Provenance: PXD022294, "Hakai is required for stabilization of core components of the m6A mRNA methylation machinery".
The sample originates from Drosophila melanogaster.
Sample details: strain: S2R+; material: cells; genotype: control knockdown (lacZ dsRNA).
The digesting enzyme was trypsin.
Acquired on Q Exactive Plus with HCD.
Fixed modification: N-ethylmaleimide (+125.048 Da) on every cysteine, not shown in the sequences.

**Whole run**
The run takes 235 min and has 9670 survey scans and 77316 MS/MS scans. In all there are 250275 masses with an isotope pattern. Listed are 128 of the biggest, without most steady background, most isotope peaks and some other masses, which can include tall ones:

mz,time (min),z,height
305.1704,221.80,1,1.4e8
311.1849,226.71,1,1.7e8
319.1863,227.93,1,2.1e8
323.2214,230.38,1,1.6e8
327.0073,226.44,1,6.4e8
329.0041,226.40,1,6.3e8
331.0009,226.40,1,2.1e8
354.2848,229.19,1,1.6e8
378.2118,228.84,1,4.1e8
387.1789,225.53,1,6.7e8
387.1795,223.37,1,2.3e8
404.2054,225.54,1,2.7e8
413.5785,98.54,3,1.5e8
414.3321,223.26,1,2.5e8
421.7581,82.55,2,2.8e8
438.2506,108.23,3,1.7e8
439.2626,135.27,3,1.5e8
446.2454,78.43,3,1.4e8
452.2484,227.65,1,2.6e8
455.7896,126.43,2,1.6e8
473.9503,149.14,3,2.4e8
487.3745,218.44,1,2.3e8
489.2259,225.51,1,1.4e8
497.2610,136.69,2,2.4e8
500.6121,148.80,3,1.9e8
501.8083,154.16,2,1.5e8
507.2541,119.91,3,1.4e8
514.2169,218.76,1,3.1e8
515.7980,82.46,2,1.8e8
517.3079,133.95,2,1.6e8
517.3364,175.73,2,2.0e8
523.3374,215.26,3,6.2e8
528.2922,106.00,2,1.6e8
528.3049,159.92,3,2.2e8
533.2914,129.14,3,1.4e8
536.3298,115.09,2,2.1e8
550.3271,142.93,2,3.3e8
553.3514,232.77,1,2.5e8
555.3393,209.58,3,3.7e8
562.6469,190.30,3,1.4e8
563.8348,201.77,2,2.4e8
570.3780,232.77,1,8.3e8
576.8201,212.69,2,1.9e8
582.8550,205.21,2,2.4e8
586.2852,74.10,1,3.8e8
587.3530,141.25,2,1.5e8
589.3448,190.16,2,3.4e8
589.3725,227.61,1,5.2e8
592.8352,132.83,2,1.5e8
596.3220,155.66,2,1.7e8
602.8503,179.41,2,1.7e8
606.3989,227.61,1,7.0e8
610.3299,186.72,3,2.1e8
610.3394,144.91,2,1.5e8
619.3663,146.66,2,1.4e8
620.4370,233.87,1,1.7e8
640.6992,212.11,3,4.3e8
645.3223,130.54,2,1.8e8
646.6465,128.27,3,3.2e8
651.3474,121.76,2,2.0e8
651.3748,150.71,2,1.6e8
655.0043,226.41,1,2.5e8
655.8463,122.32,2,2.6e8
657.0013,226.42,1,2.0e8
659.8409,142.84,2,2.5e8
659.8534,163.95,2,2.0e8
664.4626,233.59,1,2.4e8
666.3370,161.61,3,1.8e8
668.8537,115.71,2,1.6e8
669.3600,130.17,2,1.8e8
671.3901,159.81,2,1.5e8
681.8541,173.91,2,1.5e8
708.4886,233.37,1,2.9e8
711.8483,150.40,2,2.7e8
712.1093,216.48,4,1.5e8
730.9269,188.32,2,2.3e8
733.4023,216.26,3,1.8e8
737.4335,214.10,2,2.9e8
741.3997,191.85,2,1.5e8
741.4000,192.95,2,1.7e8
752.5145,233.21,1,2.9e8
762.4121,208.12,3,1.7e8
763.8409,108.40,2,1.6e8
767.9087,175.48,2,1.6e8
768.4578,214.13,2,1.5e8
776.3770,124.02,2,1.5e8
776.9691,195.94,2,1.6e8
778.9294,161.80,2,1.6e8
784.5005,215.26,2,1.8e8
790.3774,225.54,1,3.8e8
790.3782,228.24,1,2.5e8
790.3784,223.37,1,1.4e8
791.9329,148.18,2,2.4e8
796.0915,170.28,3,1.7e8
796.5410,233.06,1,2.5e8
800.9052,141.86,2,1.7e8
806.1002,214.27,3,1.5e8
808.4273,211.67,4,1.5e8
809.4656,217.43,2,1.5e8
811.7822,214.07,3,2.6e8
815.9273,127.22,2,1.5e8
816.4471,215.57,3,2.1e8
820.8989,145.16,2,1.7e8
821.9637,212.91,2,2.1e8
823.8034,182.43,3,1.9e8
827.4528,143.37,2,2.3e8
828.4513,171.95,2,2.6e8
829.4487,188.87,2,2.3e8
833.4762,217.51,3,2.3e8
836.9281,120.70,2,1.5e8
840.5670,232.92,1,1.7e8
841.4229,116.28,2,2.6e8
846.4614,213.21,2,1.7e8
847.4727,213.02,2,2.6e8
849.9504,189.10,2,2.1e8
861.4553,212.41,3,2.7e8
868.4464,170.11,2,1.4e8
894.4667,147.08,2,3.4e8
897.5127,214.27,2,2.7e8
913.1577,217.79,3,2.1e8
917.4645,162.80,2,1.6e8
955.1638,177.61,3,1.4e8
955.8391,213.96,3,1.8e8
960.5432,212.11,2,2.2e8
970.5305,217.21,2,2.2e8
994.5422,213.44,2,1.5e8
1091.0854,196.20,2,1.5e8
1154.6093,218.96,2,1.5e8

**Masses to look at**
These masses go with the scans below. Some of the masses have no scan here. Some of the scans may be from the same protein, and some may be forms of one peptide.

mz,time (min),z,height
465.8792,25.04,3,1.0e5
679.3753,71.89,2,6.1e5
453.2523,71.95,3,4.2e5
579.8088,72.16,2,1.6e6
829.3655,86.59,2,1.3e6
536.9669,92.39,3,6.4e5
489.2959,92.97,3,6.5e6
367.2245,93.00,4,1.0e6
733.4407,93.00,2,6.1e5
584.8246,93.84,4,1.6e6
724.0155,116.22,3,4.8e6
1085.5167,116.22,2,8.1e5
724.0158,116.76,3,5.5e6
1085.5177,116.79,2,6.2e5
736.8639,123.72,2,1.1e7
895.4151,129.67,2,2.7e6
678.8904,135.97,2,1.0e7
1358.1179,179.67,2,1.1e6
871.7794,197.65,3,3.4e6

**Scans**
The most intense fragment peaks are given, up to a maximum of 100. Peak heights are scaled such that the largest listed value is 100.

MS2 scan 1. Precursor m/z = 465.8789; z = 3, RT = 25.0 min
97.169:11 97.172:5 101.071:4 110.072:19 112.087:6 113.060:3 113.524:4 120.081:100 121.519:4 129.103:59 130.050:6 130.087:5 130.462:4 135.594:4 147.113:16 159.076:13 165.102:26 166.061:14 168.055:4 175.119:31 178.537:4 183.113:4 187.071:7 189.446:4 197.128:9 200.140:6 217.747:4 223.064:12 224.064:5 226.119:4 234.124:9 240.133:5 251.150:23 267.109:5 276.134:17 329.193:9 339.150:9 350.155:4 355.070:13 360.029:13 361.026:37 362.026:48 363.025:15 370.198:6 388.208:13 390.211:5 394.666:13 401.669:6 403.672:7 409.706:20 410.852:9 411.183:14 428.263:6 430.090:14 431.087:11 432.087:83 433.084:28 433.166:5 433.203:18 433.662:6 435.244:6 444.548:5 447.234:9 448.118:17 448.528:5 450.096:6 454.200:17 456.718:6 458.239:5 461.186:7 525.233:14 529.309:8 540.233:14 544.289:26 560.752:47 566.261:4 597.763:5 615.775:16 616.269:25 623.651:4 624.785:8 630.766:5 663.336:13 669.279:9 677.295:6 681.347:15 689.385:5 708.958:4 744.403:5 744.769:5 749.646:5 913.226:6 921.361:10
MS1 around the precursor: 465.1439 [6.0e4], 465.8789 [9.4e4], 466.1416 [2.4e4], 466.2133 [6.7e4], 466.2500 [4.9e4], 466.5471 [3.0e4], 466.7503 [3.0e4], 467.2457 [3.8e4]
Peak annotations:
ion	m/z
immonium Q	101.07
immonium H	110.07
immonium R-NH3	112.09
immonium F	120.08
y1	175.12
b2	276.13
y4++	339.15
y5-H2O++	394.67
y5++	403.67
b4-NH3	458.24
y6++	461.19
y7++	525.23
y3	540.23
y8++	560.75
y9-H2O++	615.78
y9-NH3++	616.27
y9++	624.79
y4	677.30
y6	921.36
Rank 1: FQAKDEHCHR (confident)

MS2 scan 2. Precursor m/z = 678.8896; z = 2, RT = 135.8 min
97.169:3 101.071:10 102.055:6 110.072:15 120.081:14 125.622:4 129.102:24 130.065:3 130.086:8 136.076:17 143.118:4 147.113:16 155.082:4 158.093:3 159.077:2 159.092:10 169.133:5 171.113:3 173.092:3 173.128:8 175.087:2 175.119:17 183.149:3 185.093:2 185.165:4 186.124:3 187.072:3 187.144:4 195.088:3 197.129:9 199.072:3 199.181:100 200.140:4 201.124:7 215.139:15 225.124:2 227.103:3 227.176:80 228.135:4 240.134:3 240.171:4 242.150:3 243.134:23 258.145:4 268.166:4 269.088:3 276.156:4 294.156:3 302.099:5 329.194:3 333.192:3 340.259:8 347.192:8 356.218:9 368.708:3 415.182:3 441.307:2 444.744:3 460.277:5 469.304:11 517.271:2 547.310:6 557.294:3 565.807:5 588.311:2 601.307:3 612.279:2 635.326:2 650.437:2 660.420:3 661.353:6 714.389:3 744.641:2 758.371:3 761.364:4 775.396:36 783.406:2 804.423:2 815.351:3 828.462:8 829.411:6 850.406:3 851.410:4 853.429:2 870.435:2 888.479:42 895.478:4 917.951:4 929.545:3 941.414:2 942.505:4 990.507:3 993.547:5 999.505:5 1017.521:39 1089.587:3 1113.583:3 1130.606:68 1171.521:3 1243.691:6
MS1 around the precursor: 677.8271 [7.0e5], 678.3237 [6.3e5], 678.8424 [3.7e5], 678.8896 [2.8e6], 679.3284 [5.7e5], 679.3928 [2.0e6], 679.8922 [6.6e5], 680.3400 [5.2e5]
Peak annotations:
ion	m/z
immonium E	102.06
y1-H2O	129.10
y1-NH3	130.09
y1	147.11
int(SL-CO)	173.13
a2	199.18
int(IN-CO)	200.14
int(SL)	201.12
int(IE-CO)	215.14
int(IE-H2O)	225.12
b2	227.18
int(IN)	228.14
int(IE)	243.13
y2-H2O	258.15
y2	276.16
b3	340.26
y3	347.19
int(IIE)	356.22
a4	441.31
y8++	444.74
y4	460.28
b4	469.30
y5	547.31
y10-NH3++	557.29
y10++	565.81
y6	661.35
y7-NH3	758.37
y7	775.40
y8	888.48
y9-H2O	999.51
y9	1017.52
y10-NH3	1113.58
y10	1130.61
y11	1243.69
Rank 1: IIIEINNSLAEK (confident)

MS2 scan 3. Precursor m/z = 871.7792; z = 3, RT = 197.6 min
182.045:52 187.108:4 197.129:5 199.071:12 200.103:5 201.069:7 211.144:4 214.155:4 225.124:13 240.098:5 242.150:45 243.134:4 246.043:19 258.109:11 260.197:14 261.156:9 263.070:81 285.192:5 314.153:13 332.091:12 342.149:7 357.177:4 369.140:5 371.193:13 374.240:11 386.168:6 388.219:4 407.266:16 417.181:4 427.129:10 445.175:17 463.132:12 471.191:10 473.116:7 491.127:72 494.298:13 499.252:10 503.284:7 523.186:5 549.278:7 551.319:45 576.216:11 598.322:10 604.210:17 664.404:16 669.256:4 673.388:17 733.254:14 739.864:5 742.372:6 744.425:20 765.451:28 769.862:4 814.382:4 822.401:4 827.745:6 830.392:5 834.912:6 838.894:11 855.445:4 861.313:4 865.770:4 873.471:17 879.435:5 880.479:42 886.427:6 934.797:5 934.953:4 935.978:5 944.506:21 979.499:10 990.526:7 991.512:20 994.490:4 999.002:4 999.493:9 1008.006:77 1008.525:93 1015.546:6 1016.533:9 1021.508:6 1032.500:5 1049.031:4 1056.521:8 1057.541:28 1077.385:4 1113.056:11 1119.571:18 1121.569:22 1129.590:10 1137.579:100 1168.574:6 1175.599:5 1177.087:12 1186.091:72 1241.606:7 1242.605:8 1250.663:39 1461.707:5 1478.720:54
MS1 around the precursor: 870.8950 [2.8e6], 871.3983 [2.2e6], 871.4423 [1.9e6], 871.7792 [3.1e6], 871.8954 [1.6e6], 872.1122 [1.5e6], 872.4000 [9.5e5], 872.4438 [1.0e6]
Peak annotations:
ion	m/z
a2	214.16
b2-NH3	225.12
int(EAG-H2O)	240.10
b2	242.15
int(EAG)	258.11
y2	261.16
int(EQV)	357.18
b3	371.19
y3	374.24
int(QEQ)	386.17
b4	499.25
y4	503.28
b5	598.32
y6	673.39
b7	742.37
y7	744.43
b15++	834.91
prec-NH3+++	865.77
y8	873.47
y16++	879.44
b17++	934.95
y17++	935.98
y9	944.51
y18++	979.50
y19-H2O++	999.00
y19-NH3++	999.49
y19++	1008.01
y10	1015.55
y20-NH3++	1049.03
y20++	1057.54
y21-NH3++	1113.06
y21++	1121.57
y11	1129.59
y22-H2O++	1177.09
y22++	1186.09
y23-NH3++	1241.61
Rank 1: LQEQVGSLERDLDNAAEAGLELNK with an M+1 precursor (confident)

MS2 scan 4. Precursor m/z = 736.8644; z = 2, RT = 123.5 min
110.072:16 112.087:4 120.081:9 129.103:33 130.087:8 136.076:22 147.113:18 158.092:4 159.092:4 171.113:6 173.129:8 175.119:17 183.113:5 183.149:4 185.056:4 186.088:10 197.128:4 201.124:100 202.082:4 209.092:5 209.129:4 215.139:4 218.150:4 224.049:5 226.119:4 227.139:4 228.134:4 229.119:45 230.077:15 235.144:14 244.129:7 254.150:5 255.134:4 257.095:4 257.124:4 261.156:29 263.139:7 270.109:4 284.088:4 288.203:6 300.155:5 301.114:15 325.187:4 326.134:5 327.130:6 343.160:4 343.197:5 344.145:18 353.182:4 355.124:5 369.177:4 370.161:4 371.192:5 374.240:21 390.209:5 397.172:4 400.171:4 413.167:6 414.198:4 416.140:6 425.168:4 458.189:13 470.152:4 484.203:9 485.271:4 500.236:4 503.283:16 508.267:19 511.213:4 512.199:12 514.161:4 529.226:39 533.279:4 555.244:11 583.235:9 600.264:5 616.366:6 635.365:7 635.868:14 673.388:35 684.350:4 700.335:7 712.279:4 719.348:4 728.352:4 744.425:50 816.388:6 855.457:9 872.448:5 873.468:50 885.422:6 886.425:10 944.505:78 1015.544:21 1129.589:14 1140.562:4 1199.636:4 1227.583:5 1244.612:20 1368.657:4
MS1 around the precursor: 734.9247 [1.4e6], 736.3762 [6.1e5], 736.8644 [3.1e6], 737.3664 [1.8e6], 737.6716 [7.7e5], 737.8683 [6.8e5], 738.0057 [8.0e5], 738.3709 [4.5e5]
Peak annotations:
ion	m/z
y1-H2O	129.10
y1-NH3	130.09
y1	147.11
int(NA-CO)	158.09
int(GL)	171.11
int(NA)	186.09
a2	201.12
int(DN-CO)	202.08
int(LN)	228.13
b2	229.12
int(DN)	230.08
y2-NH3	244.13
int(NAA)	257.12
y2	261.16
int(GLE)	300.16
int(DNA)	301.11
b3-H2O	326.13
int(LDN)	343.16
b3	344.15
int(EAGL)	371.19
y3	374.24
int(LDNA)	414.20
b4	458.19
y4-H2O	485.27
y4	503.28
b5-H2O	511.21
b5-NH3	512.20
b5	529.23
b6-NH3	583.24
b6	600.26
y5	616.37
y6	673.39
b7-NH3	712.28
prec-NH3++	728.35
y7	744.43
y8-H2O	855.46
y8	873.47
y9	944.51
y10	1015.54
y11	1129.59
y12-NH3	1227.58
y12	1244.61
Rank 1: DLDNAAEAGLELNK (confident)

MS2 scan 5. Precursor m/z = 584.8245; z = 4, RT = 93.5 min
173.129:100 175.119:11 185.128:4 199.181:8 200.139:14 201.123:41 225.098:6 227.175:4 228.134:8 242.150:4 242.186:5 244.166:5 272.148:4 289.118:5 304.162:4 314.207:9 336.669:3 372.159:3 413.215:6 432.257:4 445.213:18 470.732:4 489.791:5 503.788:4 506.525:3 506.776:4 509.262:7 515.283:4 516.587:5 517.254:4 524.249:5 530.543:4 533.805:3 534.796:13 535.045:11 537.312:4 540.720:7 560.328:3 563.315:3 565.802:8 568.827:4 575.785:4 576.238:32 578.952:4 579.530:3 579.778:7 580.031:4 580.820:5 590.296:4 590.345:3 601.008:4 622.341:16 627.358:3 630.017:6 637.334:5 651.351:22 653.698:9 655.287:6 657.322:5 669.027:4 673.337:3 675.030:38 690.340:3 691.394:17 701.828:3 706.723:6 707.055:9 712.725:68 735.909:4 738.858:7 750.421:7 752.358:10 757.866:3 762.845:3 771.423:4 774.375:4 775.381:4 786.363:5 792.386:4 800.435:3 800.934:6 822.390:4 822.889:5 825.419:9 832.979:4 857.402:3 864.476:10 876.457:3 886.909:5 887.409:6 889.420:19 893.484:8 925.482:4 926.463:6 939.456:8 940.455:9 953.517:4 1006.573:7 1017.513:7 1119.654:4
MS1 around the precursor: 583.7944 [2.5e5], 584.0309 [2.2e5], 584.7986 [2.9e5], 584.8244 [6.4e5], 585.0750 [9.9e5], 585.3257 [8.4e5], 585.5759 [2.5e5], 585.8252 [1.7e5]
Peak annotations:
ion	m/z
a2	173.13
y1	175.12
int(LA)	185.13
int(LL-CO)	199.18
int(NL-CO)	200.14
b2	201.12
int(SH)	225.10
int(LL)	227.18
int(NL)	228.13
int(IK)	242.19
b3	314.21
y7-CH4SO++	413.22
y7++	445.21
y17++++	506.53
y17++++ isotope	506.78
y8++	509.26
y4	524.25
y9-CH4SO++	533.81
y18++++	534.80
y18++++ isotope	535.05
y9++	565.80
prec-CH4SO++++	568.83
y10-CH4SO++	590.35
y10++	622.34
y5	637.33
y16+++	651.35
y17+++	675.03
y18+++	712.73
y12++	735.91
y19+++	750.42
y6	752.36
y13++	800.44
y13++ isotope	800.93
y7-CH4SO	825.42
y14++	864.48
y7	889.42
y8-CH4SO	953.52
y8	1017.51
Rank 1: SLLASHKENLIIKHDLM[+15.9949]TTR (confident)

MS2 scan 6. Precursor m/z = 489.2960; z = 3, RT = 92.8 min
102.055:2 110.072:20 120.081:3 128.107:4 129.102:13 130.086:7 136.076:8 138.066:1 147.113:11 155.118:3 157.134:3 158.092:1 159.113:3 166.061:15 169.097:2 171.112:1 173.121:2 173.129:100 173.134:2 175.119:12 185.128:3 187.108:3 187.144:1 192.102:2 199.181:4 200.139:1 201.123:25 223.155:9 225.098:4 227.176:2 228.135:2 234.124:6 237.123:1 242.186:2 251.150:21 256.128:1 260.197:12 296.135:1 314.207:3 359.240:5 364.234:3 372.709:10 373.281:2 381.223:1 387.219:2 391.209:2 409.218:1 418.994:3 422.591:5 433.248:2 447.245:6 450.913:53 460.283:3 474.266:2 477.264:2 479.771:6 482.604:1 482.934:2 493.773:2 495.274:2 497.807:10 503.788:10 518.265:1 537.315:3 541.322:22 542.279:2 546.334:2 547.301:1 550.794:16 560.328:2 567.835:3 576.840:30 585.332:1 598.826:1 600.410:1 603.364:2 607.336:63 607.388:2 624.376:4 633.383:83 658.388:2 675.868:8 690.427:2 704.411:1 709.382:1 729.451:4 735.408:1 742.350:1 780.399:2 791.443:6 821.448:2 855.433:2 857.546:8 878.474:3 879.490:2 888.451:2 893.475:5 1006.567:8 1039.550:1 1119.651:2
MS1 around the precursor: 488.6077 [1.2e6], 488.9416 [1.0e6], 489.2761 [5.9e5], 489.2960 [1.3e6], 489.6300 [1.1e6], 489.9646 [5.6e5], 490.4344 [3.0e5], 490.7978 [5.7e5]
Compared with scan 5, the neutral mass is about 870.40 Da lighter. Shared peaks include that scan's b2 and b3. Moved by the same mass, divided by the ion's charge: scan 5's y8 to 147.11 (y1 here), y10++ to 187.14 (y3++ here), y18+++ to 422.59 (y11+++ here), y19+++ to 460.28 (y12+++ here).
Peak annotations:
ion	m/z
immonium E	102.06
immonium H	110.07
y1-H2O	129.10
y1-NH3	130.09
y1	147.11
int(LA-CO)	157.13
a2	173.13
int(LA)	185.13
y3++	187.14
int(LL-CO)	199.18
int(NL-CO)	200.14
b2	201.12
int(SH)	225.10
int(LL)	227.18
int(NL)	228.14
y2-H2O	242.19
y2	260.20
int(ASH)	296.14
b3	314.21
y3	373.28
int(LASH)	409.22
y11+++	422.59
y12+++	460.28
y8++	497.81
y9++	541.32
b10++	547.30
y10-H2O++	567.84
y10++	576.84
y5	600.41
y11-H2O++	624.38
y11++	633.38
y6	729.45
y7	857.55
Rank 1: SLLASHKENLIIK (confident)

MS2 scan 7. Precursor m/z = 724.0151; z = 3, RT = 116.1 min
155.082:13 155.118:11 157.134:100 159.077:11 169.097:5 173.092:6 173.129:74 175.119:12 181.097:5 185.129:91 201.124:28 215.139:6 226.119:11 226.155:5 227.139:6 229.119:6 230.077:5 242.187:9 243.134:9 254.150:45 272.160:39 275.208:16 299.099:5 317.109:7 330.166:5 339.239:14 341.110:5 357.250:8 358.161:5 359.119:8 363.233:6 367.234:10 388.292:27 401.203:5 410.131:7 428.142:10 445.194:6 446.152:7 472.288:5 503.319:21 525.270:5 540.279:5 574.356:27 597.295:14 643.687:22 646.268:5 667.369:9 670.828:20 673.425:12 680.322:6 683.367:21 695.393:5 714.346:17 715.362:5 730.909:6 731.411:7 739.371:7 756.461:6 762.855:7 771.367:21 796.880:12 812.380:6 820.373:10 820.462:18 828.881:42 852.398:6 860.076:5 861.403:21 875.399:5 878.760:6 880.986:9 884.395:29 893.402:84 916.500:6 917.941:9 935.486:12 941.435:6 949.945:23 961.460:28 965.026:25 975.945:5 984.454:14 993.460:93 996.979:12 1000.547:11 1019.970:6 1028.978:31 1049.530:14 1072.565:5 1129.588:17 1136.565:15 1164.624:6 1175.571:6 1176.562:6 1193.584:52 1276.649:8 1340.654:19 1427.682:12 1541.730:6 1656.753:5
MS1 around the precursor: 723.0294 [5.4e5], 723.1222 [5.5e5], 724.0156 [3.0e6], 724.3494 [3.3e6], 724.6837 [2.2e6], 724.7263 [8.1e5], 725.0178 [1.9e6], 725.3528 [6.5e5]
Peak annotations:
ion	m/z
a2	157.13
int(AS)	159.08
int(SI-CO)	173.13
b2	185.13
int(SI)	201.12
int(IE-CO)	215.14
int(DL)	229.12
int(DN)	230.08
int(LK)	242.19
int(IE)	243.13
b3-H2O	254.15
b3	272.16
y2	275.21
int(DNS-H2O)	299.10
int(DNS)	317.11
int(SIE)	330.17
int(EDN-H2O)	341.11
int(IED)	358.16
int(EDN)	359.12
b4-H2O	367.23
y3	388.29
int(ASIE)	401.20
int(SIED)	445.19
int(EDNS)	446.15
y4	503.32
y9++	525.27
y5	574.36
y11++	597.30
y12++	670.83
y6	673.43
y13++	714.35
y14-CH4SO++	739.37
y7-CH4SO	756.46
y14-NH3++	762.86
y14++	771.37
y15-CH4SO++	796.88
b8-H2O	812.38
y15-NH3++	820.37
y7	820.46
y15++	828.88
y16-CH4SO++	861.40
y16-H2O++	884.40
y16++	893.40
y17-CH4SO++	917.94
y8	935.49
y17-NH3++	941.44
y17++	949.95
y18-CH4SO++	961.46
y18-H2O++	984.45
y18++	993.46
y19-CH4SO++	996.98
y19-H2O++	1019.97
y19++	1028.98
y9	1049.53
y10-CH4SO	1072.57
y11-CH4SO	1129.59
y10	1136.57
y11-H2O	1175.57
y11-NH3	1176.56
y11	1193.58
y12-CH4SO	1276.65
y12	1340.65
y13	1427.68
y14	1541.73
y15	1656.75
Rank 1: LASIEDNSFGSNDM[+15.9949]VADLKK (confident)

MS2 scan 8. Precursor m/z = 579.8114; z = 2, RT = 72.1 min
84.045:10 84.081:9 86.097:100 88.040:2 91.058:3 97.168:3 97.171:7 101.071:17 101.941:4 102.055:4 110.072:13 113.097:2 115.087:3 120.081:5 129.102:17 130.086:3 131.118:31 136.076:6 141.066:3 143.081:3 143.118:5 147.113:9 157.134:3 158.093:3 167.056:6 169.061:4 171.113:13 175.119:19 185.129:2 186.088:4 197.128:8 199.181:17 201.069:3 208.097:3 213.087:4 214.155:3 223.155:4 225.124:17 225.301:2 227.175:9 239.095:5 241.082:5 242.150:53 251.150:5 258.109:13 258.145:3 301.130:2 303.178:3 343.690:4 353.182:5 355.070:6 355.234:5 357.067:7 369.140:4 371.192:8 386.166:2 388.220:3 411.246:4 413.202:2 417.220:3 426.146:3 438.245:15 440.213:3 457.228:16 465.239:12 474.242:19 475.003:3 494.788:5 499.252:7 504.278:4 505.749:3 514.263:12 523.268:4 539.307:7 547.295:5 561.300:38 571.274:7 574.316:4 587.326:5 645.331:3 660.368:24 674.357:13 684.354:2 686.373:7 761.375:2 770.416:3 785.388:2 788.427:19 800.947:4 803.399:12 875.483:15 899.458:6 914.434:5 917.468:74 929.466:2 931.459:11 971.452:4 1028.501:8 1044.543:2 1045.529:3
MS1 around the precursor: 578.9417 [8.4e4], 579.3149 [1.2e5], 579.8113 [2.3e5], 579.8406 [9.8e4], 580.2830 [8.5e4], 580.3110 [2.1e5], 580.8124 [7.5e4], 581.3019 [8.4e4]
Peak annotations:
ion	m/z
immonium E-H2O	84.05
immonium L/I	86.10
immonium Q	101.07
immonium E	102.06
y1-NH3	158.09
y1	175.12
a2	214.16
b2-NH3	225.12
b2	242.15
int(QE)	258.11
int(GSL)	258.15
b3-H2O	353.18
b3	371.19
int(QEQ)	386.17
b4	499.25
y4	504.28
y9-H2O++	514.26
y9++	523.27
y5	561.30
y6	660.37
y7-H2O	770.42
y7	788.43
y8-H2O	899.46
y8	917.47
y9-NH3	1028.50
y9	1045.53
Rank 1: LQEQVGSLER (confident)

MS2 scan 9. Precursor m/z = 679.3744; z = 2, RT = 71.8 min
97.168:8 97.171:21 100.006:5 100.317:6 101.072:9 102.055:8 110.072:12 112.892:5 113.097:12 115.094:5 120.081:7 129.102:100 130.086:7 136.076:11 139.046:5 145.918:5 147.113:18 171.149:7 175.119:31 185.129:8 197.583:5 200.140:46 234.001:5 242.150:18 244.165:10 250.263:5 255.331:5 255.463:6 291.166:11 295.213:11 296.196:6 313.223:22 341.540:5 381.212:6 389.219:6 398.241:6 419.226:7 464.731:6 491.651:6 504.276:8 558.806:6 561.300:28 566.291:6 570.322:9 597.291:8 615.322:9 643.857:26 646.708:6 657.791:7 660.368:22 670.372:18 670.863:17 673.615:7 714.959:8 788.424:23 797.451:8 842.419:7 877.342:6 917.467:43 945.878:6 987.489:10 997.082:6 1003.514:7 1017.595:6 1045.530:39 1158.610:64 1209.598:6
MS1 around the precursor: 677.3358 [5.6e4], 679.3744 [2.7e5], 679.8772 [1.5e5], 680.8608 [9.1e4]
Relative to scan 8, this peptide measures about 199.13 Da heavier. The peaks in common include scan 8's y1, y4, y5, y6, y7, y8 and y9. Shifted by that mass: scan 8's b3 to 570.32 (b5 here).
Peak annotations:
ion	m/z
immonium Q	101.07
immonium E	102.06
y1	175.12
b2	200.14
int(LQ)	242.15
b3-H2O	295.21
b3-NH3	296.20
b3	313.22
b8-NH3++	419.23
y4	504.28
y5	561.30
b5	570.32
y11++	643.86
y6	660.37
prec-H2O++	670.37
prec-NH3++	670.86
y7	788.42
b7	797.45
y8	917.47
y9	1045.53
y10	1158.61
Rank 1: AKLQEQVGSLER (confident)

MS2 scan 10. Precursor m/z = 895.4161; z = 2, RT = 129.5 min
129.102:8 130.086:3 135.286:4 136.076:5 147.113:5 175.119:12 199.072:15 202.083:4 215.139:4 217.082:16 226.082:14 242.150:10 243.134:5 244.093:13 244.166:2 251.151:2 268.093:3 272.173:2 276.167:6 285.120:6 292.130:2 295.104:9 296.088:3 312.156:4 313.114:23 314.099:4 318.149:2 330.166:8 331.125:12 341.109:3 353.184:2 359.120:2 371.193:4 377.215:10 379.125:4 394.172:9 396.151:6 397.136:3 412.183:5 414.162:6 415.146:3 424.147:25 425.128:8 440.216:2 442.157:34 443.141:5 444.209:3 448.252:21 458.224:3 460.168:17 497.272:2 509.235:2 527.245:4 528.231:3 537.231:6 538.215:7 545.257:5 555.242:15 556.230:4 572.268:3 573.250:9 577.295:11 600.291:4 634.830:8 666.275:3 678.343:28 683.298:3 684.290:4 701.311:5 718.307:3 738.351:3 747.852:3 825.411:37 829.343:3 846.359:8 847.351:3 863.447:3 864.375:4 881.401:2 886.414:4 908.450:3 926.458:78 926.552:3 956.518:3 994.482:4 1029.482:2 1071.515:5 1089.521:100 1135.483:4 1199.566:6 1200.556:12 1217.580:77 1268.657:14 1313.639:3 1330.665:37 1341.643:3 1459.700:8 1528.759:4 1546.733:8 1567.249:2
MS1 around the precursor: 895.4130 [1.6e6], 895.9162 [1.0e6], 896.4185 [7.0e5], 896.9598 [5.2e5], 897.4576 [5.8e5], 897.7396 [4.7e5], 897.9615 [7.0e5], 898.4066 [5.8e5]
Peak annotations:
ion	m/z
immonium Y	136.08
y1	175.12
int(SE-H2O)	199.07
int(NS)	202.08
int(EL-CO)	215.14
int(SE)	217.08
b2-H2O	226.08
int(LQ)	242.15
int(EL)	243.13
b2	244.09
y2	276.17
int(QY)	292.13
int(SEL-H2O)	312.16
b3-H2O	313.11
b3-NH3	314.10
int(SEL)	330.17
b3	331.13
int(ELQ-H2O)	353.18
int(ELQ)	371.19
y3	377.22
b4-H2O	442.16
b4-NH3	443.14
int(NSEL)	444.21
y4	448.25
int(SELQ)	458.22
b4	460.17
a5	545.26
b5-H2O	555.24
b5-NH3	556.23
b5	573.25
y5	577.30
y10-H2O++	600.29
y6	678.34
b6-H2O	683.30
b6-NH3	684.29
b6	701.31
y7	825.41
b7-H2O	846.36
b7-NH3	847.35
b7	864.38
prec-H2O++	886.41
y8-H2O	908.45
y8	926.46
y9-H2O	1071.52
y9	1089.52
y10-H2O	1199.57
y10-NH3	1200.56
y10	1217.58
y11-NH3	1313.64
y11	1330.67
y12	1459.70
y13	1546.73
Rank 1: ENSELQYTFTEATTR (confident)

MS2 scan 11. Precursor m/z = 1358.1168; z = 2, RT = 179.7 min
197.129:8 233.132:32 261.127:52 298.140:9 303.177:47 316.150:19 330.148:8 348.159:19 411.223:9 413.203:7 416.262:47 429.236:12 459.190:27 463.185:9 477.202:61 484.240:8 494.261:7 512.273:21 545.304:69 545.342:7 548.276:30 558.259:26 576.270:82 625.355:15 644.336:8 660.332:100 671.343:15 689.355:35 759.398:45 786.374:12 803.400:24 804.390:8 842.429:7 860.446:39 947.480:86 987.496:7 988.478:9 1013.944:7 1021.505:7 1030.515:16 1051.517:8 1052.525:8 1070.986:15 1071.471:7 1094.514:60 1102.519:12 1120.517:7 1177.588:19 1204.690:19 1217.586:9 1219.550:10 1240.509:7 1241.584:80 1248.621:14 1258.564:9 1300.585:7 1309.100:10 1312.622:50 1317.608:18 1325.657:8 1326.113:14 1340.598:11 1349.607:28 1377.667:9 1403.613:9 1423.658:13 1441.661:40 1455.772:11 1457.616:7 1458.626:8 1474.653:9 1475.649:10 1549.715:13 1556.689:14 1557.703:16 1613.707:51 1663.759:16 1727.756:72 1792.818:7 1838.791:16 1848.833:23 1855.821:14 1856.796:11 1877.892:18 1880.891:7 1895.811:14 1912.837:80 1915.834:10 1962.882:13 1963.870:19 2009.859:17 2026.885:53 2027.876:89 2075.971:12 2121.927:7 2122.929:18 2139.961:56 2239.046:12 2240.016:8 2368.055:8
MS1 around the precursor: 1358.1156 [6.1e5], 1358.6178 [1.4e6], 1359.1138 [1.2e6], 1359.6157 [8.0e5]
Peak annotations:
ion	m/z
b2-CH4SO	197.13
a2	233.13
b2	261.13
int(SEV-H2O)	298.14
y2	303.18
int(SEV)	316.15
b3-H2O	330.15
b3	348.16
b4-CH4SO	413.20
y3	416.26
int(LSEV)	429.24
b4-H2O	459.19
int(DEAF)	463.19
b4	477.20
b5-CH4SO	512.27
y4	545.30
a5	548.28
b5-H2O	558.26
b5	576.27
b6-CH4SO	625.36
y5	660.33
b6-H2O	671.34
b6	689.36
y6	759.40
b7-NH3	786.37
b7	803.40
y7	860.45
y8	947.48
b9	988.48
y18++	1013.94
y9-CH4SO	1030.52
y9	1094.51
b10	1102.52
y10-CH4SO	1177.59
y22-NH3++	1219.55
y10	1241.58
y11-CH4SO	1248.62
y11	1312.62
prec-CH4SO++	1326.11
prec-NH3++	1349.61
y12-CH4SO	1377.67
b13	1403.61
y12-H2O	1423.66
y12	1441.66
b14-NH3	1457.62
b14-NH3 isotope	1458.63
b14	1474.65
b14 isotope	1475.65
y14-CH4SO	1549.72
y13	1556.69
y13 isotope	1557.70
y14	1613.71
y15-CH4SO	1663.76
y15	1727.76
y17-CH4SO	1848.83
y16	1855.82
y17-NH3	1895.81
y17	1912.84
y18-CH4SO	1962.88
y18-CH4SO isotope	1963.87
y18-NH3	2009.86
y18	2026.89
y18 isotope	2027.88
y19-CH4SO	2075.97
y19-NH3	2122.93
y19	2139.96
y20	2239.05
y21	2368.06
Rank 1: M[+15.9949]LSEVLNGQNGDEAFM[+15.9949]STVDELQR (confident)

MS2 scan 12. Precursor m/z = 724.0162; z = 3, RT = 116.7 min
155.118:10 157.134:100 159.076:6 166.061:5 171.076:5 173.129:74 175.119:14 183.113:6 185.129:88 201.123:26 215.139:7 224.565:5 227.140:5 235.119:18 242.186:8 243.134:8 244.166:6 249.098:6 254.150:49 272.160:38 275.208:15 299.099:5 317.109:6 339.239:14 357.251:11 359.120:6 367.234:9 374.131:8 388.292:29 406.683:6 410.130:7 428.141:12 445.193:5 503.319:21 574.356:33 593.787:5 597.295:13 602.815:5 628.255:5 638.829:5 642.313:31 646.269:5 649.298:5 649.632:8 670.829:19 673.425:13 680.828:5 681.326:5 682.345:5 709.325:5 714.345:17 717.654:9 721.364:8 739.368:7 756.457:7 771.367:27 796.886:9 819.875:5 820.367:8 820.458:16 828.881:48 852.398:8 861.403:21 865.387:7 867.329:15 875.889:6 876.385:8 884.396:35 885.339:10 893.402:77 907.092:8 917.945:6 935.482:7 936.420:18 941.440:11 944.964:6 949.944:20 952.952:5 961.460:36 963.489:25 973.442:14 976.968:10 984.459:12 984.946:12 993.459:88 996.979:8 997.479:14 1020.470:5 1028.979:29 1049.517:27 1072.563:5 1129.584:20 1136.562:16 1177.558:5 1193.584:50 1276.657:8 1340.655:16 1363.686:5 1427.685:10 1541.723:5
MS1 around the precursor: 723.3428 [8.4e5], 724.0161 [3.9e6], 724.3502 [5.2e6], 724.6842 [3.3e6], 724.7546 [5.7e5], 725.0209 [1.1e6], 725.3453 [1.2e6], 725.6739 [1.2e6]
Same precursor as scan 7. The peaks in common include scan 7's y13++, y14, y14++, y15++, y16++, y17++, y18++ and y19++.
Peak annotations:
ion	m/z
a2	157.13
int(AS)	159.08
int(SI-CO)	173.13
int(SI-H2O)	183.11
b2	185.13
int(SI)	201.12
int(IE-CO)	215.14
int(LK)	242.19
int(IE)	243.13
a3	244.17
b3-H2O	254.15
b3	272.16
y2	275.21
int(DNS-H2O)	299.10
int(DNS)	317.11
int(EDN)	359.12
b4-H2O	367.23
int(GSND)	374.13
y3	388.29
int(SIED)	445.19
y4	503.32
y5	574.36
y11++	597.30
y12-CH4SO++	638.83
y12++	670.83
y6	673.43
y13-CH4SO++	682.35
y13++	714.35
y14-CH4SO++	739.37
y7-CH4SO	756.46
y14++	771.37
y15-CH4SO++	796.89
y15-H2O++	819.88
y15-NH3++	820.37
y7	820.46
y15++	828.88
y16-CH4SO++	861.40
y16-H2O++	884.40
y16++	893.40
y17-CH4SO++	917.95
y8	935.48
y17++	949.94
y18-CH4SO++	961.46
y18-H2O++	984.46
y18-NH3++	984.95
y18++	993.46
y19-CH4SO++	996.98
y19-CH4SO++ isotope	997.48
y19-NH3++	1020.47
y19++	1028.98
y10-CH4SO	1072.56
y11-CH4SO	1129.58
y10	1136.56
y11	1193.58
y12-CH4SO	1276.66
y12	1340.66
y13-CH4SO	1363.69
y13	1427.69
y14	1541.72
Rank 1: LASIEDNSFGSNDM[+15.9949]VADLKK (confident)

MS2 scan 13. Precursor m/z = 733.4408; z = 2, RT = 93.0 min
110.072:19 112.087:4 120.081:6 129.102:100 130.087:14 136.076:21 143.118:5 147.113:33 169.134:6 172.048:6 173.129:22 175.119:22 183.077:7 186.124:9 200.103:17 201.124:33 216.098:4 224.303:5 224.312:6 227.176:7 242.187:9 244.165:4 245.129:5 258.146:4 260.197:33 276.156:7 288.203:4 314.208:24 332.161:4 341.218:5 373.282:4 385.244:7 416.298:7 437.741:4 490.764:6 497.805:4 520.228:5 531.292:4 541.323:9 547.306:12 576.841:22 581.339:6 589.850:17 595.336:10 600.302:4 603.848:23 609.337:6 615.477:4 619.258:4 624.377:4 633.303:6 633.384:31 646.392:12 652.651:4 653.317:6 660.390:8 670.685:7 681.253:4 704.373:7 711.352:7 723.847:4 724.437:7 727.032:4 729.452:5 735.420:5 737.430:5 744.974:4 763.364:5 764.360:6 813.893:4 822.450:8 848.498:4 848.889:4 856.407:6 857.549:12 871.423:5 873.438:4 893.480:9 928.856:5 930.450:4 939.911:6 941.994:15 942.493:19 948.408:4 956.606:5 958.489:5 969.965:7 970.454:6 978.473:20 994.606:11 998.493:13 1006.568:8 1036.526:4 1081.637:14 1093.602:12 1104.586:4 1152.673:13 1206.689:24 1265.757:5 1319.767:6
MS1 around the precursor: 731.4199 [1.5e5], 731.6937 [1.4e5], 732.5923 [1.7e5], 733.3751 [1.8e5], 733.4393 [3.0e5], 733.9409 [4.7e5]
The same neutral mass as scan 6, at another charge and at about the same time. Recurring here: scan 6's y2, y3, y6, y7, y8++, y9++, y10++ and y11++.
Peak annotations:
ion	m/z
immonium H	110.07
y1-H2O	129.10
y1-NH3	130.09
y1	147.11
a2	173.13
b2	201.12
int(LL)	227.18
y2-H2O	242.19
int(KE)	258.15
y2	260.20
b3	314.21
int(NLI)	341.22
y3	373.28
b4	385.24
b9++	490.76
y8++	497.81
y9++	541.32
b10++	547.31
y10++	576.84
a6	581.34
b11-NH3++	595.34
b11++	603.85
b6	609.34
y11-H2O++	624.38
y11++	633.38
b12++	660.39
prec-H2O++	724.44
y6	729.45
b7	737.43
y7	857.55
y8	994.61
y9	1081.64
b10	1093.60
y10	1152.67
b11	1206.69
y11	1265.76
b12	1319.77
Rank 1: SLLASHKENLIIK (confident)

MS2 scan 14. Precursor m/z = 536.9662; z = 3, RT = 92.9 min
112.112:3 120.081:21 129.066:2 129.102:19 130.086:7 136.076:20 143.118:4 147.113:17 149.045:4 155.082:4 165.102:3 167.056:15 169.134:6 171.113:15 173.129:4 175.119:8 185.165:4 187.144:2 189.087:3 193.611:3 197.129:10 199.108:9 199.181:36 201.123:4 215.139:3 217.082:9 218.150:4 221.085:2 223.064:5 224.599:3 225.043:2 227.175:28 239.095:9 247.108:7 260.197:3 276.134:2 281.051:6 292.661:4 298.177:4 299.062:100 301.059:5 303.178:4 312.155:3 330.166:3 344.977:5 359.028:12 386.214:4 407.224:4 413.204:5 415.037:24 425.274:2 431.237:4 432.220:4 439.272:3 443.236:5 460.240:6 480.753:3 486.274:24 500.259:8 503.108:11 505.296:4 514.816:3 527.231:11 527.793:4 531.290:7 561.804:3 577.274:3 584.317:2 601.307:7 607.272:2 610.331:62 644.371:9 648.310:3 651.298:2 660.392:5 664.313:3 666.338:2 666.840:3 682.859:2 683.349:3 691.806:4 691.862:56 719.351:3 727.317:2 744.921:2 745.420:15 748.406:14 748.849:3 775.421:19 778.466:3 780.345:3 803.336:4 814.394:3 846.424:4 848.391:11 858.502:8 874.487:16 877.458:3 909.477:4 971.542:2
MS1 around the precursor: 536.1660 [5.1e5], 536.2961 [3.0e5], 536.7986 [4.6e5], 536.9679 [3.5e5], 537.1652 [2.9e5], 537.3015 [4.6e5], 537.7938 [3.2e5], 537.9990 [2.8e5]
Peak annotations:
ion	m/z
immonium Y	136.08
y1	175.12
a2	199.18
b2	227.18
y5++	292.66
y2	303.18
y11+++	407.22
prec-NH3+++	531.29
y10++	561.80
y5	584.32
y11++	610.33
y12-H2O++	682.86
y12-NH3++	683.35
y12++	691.86
y13++	748.41
y8	909.48
Rank 1: ILYPGRPEVPPSQR (fairly confident)
Looks chimeric with: TPVDSELLAK, 2+, precursor 536.80. Ions: y1 147.11, b2 199.11, y2 218.15, b3 298.18, b4 413.20, y6 660.39, y7 775.42, y8 874.49, y9 971.54

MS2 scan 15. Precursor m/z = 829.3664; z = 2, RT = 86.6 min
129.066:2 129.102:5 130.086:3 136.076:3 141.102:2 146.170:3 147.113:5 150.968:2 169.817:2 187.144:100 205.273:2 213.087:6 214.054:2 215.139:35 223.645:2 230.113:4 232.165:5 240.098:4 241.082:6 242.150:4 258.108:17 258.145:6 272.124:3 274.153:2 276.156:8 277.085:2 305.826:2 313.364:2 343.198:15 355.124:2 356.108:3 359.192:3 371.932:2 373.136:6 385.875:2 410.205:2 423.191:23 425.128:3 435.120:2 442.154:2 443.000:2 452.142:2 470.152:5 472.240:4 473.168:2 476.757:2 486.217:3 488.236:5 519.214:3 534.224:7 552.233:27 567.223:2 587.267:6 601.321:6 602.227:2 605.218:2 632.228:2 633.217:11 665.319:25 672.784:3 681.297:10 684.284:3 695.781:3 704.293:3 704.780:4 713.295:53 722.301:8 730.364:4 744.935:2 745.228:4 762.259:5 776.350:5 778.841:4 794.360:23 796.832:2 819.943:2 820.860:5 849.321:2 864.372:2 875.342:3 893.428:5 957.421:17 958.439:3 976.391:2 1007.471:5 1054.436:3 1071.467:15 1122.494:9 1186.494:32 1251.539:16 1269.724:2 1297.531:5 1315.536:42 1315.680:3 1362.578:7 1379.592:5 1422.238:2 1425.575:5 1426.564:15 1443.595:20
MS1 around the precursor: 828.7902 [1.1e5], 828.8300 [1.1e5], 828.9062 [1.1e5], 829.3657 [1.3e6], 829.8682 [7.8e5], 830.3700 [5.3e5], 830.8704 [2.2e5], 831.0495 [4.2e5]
Peak annotations:
ion	m/z
y1-H2O	129.10
y1-NH3	130.09
immonium Y	136.08
y1	147.11
a2	187.14
b2	215.14
int(QE-CO)	230.11
int(QE-H2O)	240.10
int(LQ)	242.15
int(QE)	258.11
y2-H2O	258.15
y2	276.16
int(EM[+15.9949])	277.09
b3	343.20
int(QED-H2O)	355.12
y3-CH4SO	359.19
int(QED)	373.14
y3	423.19
b4	472.24
int(LQED)	486.22
y4-CH4SO	488.24
int(ELEM[+15.9949])	519.21
y4-H2O	534.22
y4	552.23
b5	587.27
y5-CH4SO	601.32
y5	665.32
b6-NH3	684.28
y11-H2O++	713.30
y11++	722.30
y6-CH4SO	730.36
y6-H2O	776.35
y12++	778.84
y6	794.36
prec-NH3++	820.86
b7	864.37
y7-CH4SO	893.43
y7	957.42
b8-NH3	976.39
y8-CH4SO	1007.47
y8-NH3	1054.44
y8	1071.47
y9-CH4SO	1122.49
y9	1186.49
y10-CH4SO	1251.54
y10-H2O	1297.53
y10	1315.54
y11-CH4SO	1379.59
y11-H2O	1425.58
y11-NH3	1426.56
y11	1443.60
Rank 1: TLQEDNYELEM[+15.9949]EK (confident)

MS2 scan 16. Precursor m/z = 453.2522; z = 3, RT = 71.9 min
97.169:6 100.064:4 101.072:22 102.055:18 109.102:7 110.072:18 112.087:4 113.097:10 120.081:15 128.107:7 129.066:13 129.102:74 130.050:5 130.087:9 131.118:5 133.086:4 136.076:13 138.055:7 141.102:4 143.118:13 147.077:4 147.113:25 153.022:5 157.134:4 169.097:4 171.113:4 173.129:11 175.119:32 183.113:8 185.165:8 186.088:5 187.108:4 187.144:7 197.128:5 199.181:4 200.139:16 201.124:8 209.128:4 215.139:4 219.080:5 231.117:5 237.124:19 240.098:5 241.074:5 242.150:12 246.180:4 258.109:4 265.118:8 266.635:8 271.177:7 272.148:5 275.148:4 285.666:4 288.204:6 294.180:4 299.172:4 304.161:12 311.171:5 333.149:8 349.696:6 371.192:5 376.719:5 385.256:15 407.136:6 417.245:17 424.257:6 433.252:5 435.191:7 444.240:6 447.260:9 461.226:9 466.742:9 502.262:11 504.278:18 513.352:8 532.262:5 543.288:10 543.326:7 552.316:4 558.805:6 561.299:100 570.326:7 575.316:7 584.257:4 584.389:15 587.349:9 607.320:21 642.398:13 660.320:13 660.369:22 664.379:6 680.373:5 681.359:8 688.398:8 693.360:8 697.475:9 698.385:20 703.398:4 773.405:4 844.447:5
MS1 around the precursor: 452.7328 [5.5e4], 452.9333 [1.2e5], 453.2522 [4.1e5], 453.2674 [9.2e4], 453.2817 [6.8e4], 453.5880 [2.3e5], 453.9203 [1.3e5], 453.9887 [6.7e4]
The same neutral mass as scan 9, in a different charge state and at about the same time. Recurring here: scan 9's b2, b5, y1, y4, y5 and y6.
Peak annotations:
ion	m/z
immonium Q	101.07
immonium E	102.06
immonium R-NH3	112.09
y1	175.12
b2-NH3	183.11
b2	200.14
y3++	209.13
y5-H2O++	272.15
b5++	285.67
y2	304.16
b6++	349.70
int(LQE)	371.19
y3	417.25
b4-NH3	424.26
y4	504.28
y5-H2O	543.29
b5-H2O	552.32
y5	561.30
b5	570.33
y6	660.37
b6-H2O	680.37
b6-NH3	681.36
b6	698.39
Rank 1: AKLQEQVGSLER (confident)

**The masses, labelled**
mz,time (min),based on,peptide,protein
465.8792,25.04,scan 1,FQAKDEHCHR,Tango1
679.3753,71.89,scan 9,AKLQEQVGSLER,Tango1
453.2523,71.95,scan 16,AKLQEQVGSLER,Tango1
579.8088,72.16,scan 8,LQEQVGSLER,Tango1
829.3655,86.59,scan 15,TLQEDNYELEM[+15.9949]EK,Tango1
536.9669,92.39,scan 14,ILYPGRPEVPPSQR,Tango1
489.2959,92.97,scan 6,SLLASHKENLIIK,Tango1
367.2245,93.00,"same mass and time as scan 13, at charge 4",SLLASHKENLIIK,Tango1
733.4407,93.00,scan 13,SLLASHKENLIIK,Tango1
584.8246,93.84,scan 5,SLLASHKENLIIKHDLM[+15.9949]TTR,Tango1
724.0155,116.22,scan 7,LASIEDNSFGSNDM[+15.9949]VADLKK,Tango1
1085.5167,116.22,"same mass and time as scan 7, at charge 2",LASIEDNSFGSNDM[+15.9949]VADLKK,Tango1
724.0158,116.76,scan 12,LASIEDNSFGSNDM[+15.9949]VADLKK,Tango1
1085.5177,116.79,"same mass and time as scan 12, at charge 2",LASIEDNSFGSNDM[+15.9949]VADLKK,Tango1
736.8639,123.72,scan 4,DLDNAAEAGLELNK,Tango1
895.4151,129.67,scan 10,ENSELQYTFTEATTR,Tango1
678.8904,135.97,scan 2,IIIEINNSLAEK,Tango1
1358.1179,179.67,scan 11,M[+15.9949]LSEVLNGQNGDEAFM[+15.9949]STVDELQR,Tango1
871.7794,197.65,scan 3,LQEQVGSLERDLDNAAEAGLELNK with an M+1 precursor,Tango1

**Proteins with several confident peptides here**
- Scans 1, 2, 3, 4, 5, 6, 7, 8, 9, 10, 11, 12, 13, 14, 15 and 16: 13 peptides of Transport and Golgi organization protein 1 (Tango1, Q9VMA7). These scans cover residues 736-749, 766-775, 836-855, 858-877, 887-936, 944-955, 958-972 and 979-991 of its 1430 residues.